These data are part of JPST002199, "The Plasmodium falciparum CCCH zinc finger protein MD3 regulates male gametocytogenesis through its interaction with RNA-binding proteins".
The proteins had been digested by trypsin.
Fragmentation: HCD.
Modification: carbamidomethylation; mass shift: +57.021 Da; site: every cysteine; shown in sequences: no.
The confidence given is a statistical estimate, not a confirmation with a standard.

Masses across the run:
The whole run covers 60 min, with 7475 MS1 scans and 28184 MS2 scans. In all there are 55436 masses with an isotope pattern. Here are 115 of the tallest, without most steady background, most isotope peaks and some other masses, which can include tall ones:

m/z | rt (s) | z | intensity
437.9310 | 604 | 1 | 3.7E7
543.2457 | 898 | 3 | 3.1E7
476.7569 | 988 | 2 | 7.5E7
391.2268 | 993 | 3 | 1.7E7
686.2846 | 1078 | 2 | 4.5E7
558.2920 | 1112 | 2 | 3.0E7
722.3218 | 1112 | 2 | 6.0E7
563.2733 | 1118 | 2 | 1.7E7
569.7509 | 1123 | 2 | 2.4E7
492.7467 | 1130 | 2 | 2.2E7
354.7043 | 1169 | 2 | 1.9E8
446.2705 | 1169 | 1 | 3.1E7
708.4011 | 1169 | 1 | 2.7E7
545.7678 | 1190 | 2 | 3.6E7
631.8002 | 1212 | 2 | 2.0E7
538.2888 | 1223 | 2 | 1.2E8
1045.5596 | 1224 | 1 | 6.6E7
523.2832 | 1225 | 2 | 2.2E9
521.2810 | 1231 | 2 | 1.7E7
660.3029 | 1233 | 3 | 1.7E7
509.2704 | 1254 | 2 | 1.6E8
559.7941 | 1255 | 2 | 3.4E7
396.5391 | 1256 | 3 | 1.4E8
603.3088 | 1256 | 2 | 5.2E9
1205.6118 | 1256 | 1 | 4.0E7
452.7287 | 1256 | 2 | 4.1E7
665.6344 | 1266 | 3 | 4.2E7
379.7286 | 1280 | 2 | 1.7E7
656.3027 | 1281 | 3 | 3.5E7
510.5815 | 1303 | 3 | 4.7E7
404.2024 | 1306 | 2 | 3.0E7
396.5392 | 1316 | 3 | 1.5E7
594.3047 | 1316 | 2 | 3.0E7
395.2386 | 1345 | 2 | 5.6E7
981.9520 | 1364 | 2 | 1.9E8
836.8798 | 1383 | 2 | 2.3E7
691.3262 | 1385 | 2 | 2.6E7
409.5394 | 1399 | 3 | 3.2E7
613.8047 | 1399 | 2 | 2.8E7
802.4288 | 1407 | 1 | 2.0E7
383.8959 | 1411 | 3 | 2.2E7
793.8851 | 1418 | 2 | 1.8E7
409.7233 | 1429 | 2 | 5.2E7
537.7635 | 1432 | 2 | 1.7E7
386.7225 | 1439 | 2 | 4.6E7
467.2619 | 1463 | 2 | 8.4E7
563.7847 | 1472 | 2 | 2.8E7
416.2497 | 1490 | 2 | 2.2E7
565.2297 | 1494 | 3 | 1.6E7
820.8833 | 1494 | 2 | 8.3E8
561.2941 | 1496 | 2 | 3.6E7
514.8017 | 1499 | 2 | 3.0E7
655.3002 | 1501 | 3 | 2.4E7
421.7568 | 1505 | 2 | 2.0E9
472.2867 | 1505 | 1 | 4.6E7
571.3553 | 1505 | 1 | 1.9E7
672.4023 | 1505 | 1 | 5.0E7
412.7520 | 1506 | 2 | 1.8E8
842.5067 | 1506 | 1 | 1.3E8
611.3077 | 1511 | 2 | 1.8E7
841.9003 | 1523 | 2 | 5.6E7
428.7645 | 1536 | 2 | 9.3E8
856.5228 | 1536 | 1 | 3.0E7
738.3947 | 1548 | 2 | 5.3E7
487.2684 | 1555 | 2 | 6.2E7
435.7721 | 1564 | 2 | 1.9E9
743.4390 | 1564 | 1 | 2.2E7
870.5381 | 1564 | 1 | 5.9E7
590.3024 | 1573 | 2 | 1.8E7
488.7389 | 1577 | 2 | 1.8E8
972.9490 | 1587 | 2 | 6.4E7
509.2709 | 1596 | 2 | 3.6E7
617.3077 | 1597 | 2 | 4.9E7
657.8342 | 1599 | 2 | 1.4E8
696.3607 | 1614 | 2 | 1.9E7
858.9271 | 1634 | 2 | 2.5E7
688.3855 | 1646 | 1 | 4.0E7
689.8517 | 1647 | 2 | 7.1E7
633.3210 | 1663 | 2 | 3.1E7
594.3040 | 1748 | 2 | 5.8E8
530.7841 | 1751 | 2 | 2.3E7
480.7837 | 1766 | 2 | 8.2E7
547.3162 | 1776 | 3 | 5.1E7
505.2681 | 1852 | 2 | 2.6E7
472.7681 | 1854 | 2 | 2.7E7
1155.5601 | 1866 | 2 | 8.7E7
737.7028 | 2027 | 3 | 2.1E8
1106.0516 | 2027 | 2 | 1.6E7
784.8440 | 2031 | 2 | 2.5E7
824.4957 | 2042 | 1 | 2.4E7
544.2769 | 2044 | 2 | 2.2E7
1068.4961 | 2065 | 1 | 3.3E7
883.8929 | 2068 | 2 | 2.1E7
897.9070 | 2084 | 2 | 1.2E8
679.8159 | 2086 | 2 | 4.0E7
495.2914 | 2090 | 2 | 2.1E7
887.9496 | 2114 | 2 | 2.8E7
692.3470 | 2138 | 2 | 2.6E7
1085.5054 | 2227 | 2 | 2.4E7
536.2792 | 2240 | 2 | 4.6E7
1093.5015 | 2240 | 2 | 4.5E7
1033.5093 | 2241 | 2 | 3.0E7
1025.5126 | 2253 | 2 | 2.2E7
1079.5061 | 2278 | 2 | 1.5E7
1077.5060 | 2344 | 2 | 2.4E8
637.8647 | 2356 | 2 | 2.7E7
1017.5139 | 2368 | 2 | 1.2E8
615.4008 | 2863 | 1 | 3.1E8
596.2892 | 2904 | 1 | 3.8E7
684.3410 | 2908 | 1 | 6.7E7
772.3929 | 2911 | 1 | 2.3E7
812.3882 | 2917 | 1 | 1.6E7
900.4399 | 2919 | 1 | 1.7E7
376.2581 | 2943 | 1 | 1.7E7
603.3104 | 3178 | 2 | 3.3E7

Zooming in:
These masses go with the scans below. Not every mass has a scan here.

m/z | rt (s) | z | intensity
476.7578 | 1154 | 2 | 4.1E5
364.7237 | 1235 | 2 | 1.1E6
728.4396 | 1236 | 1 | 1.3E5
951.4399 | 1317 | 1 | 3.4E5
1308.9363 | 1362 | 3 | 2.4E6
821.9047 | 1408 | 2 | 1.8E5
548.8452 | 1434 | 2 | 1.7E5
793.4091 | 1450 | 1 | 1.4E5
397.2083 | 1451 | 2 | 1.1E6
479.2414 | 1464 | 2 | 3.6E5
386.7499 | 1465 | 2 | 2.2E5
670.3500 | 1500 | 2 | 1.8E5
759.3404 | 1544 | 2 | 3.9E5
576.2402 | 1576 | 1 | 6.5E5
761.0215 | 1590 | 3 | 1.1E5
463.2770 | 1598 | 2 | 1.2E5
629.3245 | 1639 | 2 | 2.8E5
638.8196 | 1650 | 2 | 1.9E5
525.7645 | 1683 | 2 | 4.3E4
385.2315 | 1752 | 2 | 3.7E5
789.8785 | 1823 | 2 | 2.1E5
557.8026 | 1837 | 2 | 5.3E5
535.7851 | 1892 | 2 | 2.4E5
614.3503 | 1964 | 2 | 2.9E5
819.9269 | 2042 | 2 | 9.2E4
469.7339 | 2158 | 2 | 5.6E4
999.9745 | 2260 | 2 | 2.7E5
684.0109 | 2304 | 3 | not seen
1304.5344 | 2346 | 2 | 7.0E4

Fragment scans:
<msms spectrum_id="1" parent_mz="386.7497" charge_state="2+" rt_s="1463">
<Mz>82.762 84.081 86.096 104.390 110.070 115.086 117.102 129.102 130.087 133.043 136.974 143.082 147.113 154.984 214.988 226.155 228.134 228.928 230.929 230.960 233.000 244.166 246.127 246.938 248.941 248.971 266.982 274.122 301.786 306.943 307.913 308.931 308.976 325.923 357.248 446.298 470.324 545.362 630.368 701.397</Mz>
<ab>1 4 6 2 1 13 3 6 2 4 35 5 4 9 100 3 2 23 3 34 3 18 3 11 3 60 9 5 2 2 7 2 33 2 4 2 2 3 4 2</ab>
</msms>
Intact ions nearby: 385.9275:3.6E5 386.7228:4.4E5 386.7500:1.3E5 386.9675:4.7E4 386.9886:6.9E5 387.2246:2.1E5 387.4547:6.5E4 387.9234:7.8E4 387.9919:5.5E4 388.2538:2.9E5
Putative peptide: unassigned

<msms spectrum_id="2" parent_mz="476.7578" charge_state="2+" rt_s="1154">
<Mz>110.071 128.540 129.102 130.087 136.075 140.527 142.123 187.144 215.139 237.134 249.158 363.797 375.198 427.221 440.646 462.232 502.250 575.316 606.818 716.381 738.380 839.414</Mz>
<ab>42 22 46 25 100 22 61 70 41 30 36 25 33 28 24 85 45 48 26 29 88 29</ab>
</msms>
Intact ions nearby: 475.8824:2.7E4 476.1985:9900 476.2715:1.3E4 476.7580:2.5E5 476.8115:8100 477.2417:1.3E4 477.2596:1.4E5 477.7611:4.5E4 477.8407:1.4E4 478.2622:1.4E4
Putative peptide: LTYISNNK
How sure: very strong, 98%
Assignments: 129.102 -> y1-H2O, 130.087 -> y1-NH3, 136.075 -> immonium Y, 187.144 -> a2, 215.139 -> b2, 375.198 -> y3, 462.232 -> y4, 575.316 -> y5, 738.380 -> y6, 839.414 -> y7

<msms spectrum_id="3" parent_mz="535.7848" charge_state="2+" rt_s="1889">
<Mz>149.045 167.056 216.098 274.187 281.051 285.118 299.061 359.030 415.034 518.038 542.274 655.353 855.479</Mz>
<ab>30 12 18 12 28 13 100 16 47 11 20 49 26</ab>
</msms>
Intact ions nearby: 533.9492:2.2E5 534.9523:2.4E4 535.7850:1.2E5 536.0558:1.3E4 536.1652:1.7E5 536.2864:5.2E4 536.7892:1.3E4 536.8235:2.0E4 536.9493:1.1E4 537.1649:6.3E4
Putative peptide: TNSILFYGR
How sure: strong, 90%
Assignments: 216.098 -> b2, 285.118 -> b3-H2O, 542.274 -> y4, 655.353 -> y5, 855.479 -> y7

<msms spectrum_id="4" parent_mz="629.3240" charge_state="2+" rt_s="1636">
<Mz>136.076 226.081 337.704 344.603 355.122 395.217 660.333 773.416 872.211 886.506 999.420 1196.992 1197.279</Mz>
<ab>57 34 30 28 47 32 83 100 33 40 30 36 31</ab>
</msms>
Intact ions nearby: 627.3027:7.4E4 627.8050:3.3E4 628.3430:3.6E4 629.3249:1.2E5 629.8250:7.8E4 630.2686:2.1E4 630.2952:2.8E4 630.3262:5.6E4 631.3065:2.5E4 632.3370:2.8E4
Putative peptide: QNEILNEELR
How sure: strong, 90%
Assignments: 226.081 -> b2-NH3, 355.122 -> b3-NH3, 660.333 -> y5, 773.416 -> y6, 886.506 -> y7

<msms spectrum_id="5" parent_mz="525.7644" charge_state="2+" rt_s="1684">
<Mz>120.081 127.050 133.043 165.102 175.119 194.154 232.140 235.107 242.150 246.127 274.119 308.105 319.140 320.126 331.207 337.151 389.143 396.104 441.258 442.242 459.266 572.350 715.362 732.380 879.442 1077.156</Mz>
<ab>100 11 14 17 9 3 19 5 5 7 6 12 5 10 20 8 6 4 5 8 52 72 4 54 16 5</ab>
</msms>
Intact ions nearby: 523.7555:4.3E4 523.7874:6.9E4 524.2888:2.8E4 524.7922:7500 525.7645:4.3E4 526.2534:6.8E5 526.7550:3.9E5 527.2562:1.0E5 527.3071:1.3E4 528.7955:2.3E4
Putative peptide: GNFCIQVGR
How sure: strong, 90%
Assignments: 120.081 -> immonium F, 133.043 -> immonium C(cam), 175.119 -> y1, 232.140 -> y2, 242.150 -> internal IQ, 308.105 -> internal FC, 319.140 -> b3, 331.207 -> y3, 441.258 -> y4-H2O, 442.242 -> y4-NH3, 459.266 -> y4, 572.350 -> y5, 715.362 -> y6-NH3, 732.380 -> y6, 879.442 -> y7

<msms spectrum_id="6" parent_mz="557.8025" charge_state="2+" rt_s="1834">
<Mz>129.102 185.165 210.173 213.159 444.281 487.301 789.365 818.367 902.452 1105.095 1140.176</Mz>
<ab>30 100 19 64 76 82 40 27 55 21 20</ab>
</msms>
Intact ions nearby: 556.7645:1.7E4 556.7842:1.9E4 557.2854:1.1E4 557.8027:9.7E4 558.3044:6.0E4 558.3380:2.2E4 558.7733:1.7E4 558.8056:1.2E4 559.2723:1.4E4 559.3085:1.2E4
Putative peptide: VLIDDDPLSK
How sure: strong, 90%
Assignments: 129.102 -> y1-H2O, 185.165 -> a2, 213.159 -> b2, 444.281 -> y4, 789.365 -> y7, 902.452 -> y8

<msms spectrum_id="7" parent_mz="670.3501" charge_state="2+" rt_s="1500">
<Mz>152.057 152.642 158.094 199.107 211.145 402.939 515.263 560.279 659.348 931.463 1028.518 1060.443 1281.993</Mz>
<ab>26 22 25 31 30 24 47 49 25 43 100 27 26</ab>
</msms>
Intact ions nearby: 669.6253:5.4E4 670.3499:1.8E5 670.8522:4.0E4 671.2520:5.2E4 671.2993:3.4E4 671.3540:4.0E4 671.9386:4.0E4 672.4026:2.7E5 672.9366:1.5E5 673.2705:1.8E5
Putative peptide: LPTPDVNNSINR
How sure: strong, 90%
Assignments: 158.094 -> y1-NH3, 199.107 -> internal PT, 211.145 -> b2, 931.463 -> y8, 1028.518 -> y9

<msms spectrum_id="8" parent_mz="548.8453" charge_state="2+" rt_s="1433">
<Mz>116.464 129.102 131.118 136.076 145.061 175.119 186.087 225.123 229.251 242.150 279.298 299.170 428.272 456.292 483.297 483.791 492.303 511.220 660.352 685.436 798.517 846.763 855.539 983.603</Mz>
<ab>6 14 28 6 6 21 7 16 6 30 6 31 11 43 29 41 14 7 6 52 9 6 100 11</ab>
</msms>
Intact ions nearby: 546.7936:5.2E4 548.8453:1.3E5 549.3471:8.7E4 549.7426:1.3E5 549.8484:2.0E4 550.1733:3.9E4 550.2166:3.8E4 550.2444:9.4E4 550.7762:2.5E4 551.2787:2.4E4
Putative peptide: IQGITKPAIR
How sure: very strong, 99%
Assignments: 175.119 -> y1, 186.087 -> internal QG, 225.123 -> b2-NH3, 242.150 -> b2, 299.170 -> b3, 428.272 -> y8^2+, 456.292 -> y4, 483.297 -> y9-H2O^2+, 483.791 -> y9-NH3^2+, 492.303 -> y9^2+, 685.436 -> y6, 798.517 -> y7, 855.539 -> y8, 983.603 -> y9

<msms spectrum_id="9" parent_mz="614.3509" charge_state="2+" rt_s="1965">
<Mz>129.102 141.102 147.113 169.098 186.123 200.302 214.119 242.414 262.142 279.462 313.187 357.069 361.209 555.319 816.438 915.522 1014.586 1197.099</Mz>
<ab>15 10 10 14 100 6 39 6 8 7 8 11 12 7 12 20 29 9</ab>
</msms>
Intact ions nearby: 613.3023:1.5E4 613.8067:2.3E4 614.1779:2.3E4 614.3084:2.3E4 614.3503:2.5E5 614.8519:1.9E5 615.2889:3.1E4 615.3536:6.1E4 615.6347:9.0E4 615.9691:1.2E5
Putative peptide: NVVVDNLIVDK
How sure: very strong, 99%
Assignments: 129.102 -> y1-H2O, 147.113 -> y1, 186.123 -> a2, 214.119 -> b2, 262.142 -> y2, 313.187 -> b3, 361.209 -> y3, 816.438 -> y7, 915.522 -> y8, 1014.586 -> y9

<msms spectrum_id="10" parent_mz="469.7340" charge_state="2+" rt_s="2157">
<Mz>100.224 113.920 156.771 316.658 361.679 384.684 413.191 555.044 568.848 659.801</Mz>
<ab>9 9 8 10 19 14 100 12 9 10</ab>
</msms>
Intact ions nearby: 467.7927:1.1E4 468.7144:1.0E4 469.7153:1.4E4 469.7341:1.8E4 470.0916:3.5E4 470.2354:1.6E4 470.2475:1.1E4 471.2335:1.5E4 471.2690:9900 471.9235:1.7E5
Putative peptide: not identified

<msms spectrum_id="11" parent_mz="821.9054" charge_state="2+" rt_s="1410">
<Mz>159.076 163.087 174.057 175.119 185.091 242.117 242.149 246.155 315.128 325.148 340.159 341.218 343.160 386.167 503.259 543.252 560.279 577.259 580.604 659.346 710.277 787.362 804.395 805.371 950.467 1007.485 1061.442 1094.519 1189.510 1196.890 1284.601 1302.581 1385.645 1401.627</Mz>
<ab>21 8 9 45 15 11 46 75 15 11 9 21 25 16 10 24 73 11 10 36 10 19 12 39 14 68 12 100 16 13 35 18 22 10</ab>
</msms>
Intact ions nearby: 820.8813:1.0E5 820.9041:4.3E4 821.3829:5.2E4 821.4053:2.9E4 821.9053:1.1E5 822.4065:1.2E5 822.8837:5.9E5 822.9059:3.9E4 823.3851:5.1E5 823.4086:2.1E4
Putative peptide: no peptide assigned

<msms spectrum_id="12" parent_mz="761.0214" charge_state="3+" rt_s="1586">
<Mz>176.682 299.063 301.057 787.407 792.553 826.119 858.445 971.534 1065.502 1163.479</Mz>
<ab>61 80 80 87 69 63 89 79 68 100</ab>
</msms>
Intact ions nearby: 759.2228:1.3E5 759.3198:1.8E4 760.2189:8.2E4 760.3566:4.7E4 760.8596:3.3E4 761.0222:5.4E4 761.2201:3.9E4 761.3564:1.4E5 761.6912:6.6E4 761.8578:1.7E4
Putative peptide: ADRDESSPYAAM(ox)LAAQDVAQR
How sure: weak, 60%
Other possibilities: other (weak, 40%)
Assignments: 787.407 -> y7, 858.445 -> y8, 971.534 -> y9, 1163.479 -> b11

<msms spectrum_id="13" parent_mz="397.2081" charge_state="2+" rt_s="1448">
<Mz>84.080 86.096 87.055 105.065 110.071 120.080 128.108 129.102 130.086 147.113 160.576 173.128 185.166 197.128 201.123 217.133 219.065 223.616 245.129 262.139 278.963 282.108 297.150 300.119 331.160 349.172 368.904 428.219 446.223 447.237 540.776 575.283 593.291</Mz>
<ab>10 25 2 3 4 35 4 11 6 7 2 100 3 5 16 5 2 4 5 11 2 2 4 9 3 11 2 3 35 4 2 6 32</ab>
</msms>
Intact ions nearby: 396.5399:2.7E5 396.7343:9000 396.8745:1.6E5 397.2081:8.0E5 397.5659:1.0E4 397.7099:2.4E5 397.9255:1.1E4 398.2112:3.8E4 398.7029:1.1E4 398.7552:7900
Putative peptide: SIFPSDK
How sure: strong, 90%
Assignments: 84.080 -> immonium K-NH3, 86.096 -> immonium L/I, 120.080 -> immonium F, 129.102 -> y1-H2O, 130.086 -> y1-NH3, 147.113 -> y1, 173.128 -> a2, 201.123 -> b2, 217.133 -> internal FP-CO, 223.616 -> y4^2+, 245.129 -> internal FP, 262.139 -> y2, 282.108 -> internal PSD-H2O, 297.150 -> y5^2+, 300.119 -> internal PSD, 331.160 -> y3-H2O, 349.172 -> y3, 446.223 -> y4, 575.283 -> y5-H2O, 593.291 -> y5

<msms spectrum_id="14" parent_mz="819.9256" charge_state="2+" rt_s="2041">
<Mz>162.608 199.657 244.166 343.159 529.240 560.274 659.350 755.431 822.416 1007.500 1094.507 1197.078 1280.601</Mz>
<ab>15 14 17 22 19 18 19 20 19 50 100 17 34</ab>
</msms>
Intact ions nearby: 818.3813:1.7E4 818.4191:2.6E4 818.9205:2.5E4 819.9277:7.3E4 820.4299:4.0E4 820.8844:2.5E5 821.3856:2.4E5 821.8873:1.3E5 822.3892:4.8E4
Putative peptide: EENRELHVSTTVPK
How sure: strong, 90%
Assignments: 244.166 -> y2, 529.240 -> b4, 1007.500 -> b8, 1094.507 -> b9

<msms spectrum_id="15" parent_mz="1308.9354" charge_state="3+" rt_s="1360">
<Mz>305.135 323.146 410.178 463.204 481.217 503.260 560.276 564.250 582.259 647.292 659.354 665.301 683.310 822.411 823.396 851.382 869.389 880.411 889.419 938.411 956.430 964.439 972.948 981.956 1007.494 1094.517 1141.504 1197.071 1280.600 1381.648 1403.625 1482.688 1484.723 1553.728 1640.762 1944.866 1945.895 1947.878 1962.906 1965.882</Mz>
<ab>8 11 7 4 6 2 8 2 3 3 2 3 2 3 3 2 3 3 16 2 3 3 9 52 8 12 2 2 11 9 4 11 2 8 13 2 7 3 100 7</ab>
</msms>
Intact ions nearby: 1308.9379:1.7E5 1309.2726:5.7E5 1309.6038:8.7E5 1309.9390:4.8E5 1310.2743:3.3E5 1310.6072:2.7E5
Putative peptide: none found

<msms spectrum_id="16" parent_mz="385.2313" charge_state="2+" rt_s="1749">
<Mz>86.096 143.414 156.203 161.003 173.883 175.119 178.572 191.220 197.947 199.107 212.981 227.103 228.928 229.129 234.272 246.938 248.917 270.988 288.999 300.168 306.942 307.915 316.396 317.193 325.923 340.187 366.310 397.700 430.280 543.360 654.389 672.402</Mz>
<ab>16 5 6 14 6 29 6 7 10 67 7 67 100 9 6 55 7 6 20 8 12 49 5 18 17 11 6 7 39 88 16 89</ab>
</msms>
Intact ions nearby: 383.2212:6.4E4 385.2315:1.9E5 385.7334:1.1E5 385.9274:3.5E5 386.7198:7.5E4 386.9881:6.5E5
Putative peptide: PEILAAR
How sure: very strong, 99%
Assignments: 86.096 -> immonium L/I, 175.119 -> y1, 199.107 -> a2, 227.103 -> b2, 229.129 -> y2-NH3, 300.168 -> y3-NH3, 317.193 -> y3, 340.187 -> b3, 430.280 -> y4, 543.360 -> y5, 654.389 -> y6-H2O, 672.402 -> y6

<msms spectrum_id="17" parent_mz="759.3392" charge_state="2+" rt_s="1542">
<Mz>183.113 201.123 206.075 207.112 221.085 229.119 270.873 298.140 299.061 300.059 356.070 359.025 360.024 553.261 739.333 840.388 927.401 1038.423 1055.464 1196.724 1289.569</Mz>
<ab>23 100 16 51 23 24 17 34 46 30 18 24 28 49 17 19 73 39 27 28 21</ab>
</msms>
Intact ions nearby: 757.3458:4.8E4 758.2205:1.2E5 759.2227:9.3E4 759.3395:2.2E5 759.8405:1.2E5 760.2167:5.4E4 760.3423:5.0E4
Putative peptide: EVSFQSTGESEW(kyn)K
How sure: strong, 85%
Other possibilities: other (very weak, 15%)
Assignments: 201.123 -> a2, 229.119 -> b2, 298.140 -> b3-H2O, 553.261 -> y4, 739.333 -> y6, 840.388 -> y7, 927.401 -> y8, 1038.423 -> y9-NH3, 1055.464 -> y9, 1289.569 -> y11

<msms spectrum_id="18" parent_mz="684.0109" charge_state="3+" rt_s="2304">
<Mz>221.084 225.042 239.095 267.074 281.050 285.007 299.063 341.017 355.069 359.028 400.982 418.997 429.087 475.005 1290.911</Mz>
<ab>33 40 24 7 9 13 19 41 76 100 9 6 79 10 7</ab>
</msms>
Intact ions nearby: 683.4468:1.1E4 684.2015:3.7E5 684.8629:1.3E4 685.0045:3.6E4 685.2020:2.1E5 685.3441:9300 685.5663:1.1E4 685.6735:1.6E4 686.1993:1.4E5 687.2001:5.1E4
Putative peptide: not identified

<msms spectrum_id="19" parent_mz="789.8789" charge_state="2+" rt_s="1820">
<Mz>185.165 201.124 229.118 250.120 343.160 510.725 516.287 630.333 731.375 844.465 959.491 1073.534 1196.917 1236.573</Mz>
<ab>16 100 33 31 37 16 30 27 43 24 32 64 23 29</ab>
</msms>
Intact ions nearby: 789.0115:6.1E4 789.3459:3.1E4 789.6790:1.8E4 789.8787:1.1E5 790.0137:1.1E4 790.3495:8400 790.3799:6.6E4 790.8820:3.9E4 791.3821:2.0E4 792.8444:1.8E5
Putative peptide: DINYNDLTNNLNR
How sure: very strong, 99%
Assignments: 201.124 -> a2, 229.118 -> b2, 343.160 -> b3, 516.287 -> y4, 630.333 -> y5, 731.375 -> y6, 844.465 -> y7, 959.491 -> y8, 1073.534 -> y9

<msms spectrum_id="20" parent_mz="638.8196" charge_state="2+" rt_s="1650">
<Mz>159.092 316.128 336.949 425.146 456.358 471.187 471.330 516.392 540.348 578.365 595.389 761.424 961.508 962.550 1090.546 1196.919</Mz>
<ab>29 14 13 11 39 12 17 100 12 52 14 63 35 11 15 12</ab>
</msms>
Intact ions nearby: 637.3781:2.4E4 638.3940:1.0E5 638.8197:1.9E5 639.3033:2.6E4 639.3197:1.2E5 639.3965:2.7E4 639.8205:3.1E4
Putative peptide: WEAEPVYVQR
How sure: strong, 85%
Other possibilities: other (very weak, 15%)
Assignments: 159.092 -> immonium W, 316.128 -> b2, 761.424 -> y6, 961.508 -> y8, 1090.546 -> y9

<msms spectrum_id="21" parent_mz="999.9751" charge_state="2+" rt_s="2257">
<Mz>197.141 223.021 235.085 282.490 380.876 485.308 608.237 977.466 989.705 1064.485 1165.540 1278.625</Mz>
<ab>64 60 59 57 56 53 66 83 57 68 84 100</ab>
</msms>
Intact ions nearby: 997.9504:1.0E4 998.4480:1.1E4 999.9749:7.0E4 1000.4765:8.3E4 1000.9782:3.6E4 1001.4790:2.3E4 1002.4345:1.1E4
Putative peptide: NMSSTKRVCTILADSCR
How sure: strong, 90%
Assignments: 608.237 -> y5, 1064.485 -> b9, 1165.540 -> b10, 1278.625 -> b11

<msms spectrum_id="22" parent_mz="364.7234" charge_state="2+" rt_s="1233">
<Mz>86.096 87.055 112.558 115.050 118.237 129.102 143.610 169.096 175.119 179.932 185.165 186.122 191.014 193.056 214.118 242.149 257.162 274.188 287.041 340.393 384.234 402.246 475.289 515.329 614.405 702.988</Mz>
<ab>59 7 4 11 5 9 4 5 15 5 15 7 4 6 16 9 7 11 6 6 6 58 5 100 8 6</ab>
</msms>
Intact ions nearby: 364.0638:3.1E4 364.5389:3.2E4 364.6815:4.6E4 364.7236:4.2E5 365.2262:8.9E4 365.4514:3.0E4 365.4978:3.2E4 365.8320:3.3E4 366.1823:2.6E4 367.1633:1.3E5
Putative peptide: GGVIQVR
How sure: very strong, 98%
Assignments: 86.096 -> immonium L/I, 87.055 -> a2, 115.050 -> b2, 175.119 -> y1, 186.122 -> a3, 214.118 -> b3, 242.149 -> internal IQ, 257.162 -> y2-NH3, 274.188 -> y2, 384.234 -> y3-H2O, 402.246 -> y3, 515.329 -> y4, 614.405 -> y5

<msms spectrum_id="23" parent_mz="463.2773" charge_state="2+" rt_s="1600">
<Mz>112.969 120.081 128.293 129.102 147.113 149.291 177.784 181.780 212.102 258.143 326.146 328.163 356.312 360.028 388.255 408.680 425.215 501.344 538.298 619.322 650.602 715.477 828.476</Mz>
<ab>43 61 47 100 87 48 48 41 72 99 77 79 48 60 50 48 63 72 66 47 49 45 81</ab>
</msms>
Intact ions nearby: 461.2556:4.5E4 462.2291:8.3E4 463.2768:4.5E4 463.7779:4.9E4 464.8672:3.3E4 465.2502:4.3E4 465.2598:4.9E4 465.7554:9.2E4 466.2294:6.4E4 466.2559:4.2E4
Putative peptide: PNNVIIQK
How sure: very strong, 99%
Assignments: 129.102 -> y1-H2O, 147.113 -> y1, 212.102 -> b2, 258.143 -> y2-NH3, 326.146 -> b3, 328.163 -> internal NNV, 388.255 -> y3, 425.215 -> b4, 501.344 -> y4, 538.298 -> b5

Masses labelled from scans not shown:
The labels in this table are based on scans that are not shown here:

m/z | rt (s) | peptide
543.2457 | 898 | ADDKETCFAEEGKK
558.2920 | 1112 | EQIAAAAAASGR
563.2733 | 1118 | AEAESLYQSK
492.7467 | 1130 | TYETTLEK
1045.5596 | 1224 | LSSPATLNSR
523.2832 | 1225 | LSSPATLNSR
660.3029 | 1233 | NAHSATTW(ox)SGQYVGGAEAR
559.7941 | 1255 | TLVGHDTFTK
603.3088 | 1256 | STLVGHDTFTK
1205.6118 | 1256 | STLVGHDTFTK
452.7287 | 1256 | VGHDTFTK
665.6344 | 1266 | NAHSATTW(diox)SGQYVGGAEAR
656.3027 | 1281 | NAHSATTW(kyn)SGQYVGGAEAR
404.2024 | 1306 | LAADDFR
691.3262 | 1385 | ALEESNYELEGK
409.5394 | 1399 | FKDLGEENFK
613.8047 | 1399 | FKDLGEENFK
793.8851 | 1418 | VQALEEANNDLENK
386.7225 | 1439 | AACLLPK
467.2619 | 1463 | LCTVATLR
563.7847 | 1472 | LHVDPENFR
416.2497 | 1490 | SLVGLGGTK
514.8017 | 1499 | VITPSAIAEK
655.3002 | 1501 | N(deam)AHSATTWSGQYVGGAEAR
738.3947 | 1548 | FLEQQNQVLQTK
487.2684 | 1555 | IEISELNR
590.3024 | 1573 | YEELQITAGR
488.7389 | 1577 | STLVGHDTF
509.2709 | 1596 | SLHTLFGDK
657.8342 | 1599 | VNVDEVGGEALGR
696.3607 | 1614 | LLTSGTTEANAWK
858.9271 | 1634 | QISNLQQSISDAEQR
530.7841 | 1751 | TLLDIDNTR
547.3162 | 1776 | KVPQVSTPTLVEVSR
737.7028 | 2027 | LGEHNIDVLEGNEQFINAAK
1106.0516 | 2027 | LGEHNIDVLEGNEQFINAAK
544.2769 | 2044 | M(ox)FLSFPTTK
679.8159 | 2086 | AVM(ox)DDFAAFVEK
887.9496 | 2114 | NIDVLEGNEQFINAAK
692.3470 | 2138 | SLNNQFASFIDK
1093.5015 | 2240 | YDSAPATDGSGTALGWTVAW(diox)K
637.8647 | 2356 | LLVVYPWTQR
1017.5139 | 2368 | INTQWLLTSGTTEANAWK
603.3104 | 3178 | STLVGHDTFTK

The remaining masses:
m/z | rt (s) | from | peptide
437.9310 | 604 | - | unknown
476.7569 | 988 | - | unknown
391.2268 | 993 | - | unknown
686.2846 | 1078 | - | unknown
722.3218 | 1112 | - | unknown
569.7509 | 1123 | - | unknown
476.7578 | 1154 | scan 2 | LTYISNNK
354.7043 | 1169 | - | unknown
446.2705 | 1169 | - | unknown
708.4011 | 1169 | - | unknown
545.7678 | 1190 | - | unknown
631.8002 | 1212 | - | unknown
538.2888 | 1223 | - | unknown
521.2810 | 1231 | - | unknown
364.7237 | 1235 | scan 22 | GGVIQVR
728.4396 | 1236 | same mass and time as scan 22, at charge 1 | GGVIQVR
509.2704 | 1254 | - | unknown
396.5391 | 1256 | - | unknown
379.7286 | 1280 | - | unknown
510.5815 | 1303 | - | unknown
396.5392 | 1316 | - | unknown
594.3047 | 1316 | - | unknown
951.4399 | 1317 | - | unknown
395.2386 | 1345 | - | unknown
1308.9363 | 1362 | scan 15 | unknown
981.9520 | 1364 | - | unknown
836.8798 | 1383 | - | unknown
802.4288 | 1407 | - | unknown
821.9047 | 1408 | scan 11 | unknown
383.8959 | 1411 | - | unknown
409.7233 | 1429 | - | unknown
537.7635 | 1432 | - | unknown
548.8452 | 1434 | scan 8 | IQGITKPAIR
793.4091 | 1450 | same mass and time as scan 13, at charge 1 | SIFPSDK
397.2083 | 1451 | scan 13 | SIFPSDK
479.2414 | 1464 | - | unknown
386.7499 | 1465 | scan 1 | unknown
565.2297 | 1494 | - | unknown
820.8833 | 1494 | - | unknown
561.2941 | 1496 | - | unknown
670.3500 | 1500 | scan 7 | LPTPDVNNSINR
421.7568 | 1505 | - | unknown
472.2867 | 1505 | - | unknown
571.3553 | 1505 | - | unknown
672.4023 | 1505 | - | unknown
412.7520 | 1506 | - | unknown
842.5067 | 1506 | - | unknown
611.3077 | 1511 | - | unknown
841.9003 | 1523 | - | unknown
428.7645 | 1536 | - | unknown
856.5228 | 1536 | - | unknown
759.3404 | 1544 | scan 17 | EVSFQSTGESEW(kyn)K
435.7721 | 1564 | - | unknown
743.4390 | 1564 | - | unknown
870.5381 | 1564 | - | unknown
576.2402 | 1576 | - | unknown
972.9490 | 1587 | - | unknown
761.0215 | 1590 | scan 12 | ADRDESSPYAAM(ox)LAAQDVAQR (uncertain)
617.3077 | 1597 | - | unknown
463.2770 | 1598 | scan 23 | PNNVIIQK
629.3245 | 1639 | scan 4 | QNEILNEELR
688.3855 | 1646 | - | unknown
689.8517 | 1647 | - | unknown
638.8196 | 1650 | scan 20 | WEAEPVYVQR
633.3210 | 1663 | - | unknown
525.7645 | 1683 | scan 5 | GNFCIQVGR
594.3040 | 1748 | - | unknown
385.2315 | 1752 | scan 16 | PEILAAR
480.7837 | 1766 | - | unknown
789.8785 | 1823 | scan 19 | DINYNDLTNNLNR
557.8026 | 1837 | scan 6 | VLIDDDPLSK
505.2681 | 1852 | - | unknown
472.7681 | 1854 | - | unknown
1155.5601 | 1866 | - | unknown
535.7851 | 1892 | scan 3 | TNSILFYGR
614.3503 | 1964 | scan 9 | NVVVDNLIVDK
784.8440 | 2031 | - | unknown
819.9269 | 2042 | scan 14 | EENRELHVSTTVPK
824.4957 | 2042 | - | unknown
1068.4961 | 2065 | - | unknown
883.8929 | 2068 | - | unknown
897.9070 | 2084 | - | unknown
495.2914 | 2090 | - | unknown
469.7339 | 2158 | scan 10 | unknown
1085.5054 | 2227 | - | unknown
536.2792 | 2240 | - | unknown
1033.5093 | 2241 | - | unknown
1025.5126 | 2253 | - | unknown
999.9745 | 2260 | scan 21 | NMSSTKRVCTILADSCR
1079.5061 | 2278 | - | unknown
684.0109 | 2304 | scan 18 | unknown
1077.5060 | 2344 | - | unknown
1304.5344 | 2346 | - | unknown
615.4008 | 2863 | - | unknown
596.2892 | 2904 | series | likely a PEG-type polymer or detergent, one of a series 44.026 Da apart in neutral mass
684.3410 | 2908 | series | likely a PEG-type polymer or detergent, one of a series 44.026 Da apart in neutral mass
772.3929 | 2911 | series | likely a PEG-type polymer or detergent, one of a series 44.026 Da apart in neutral mass
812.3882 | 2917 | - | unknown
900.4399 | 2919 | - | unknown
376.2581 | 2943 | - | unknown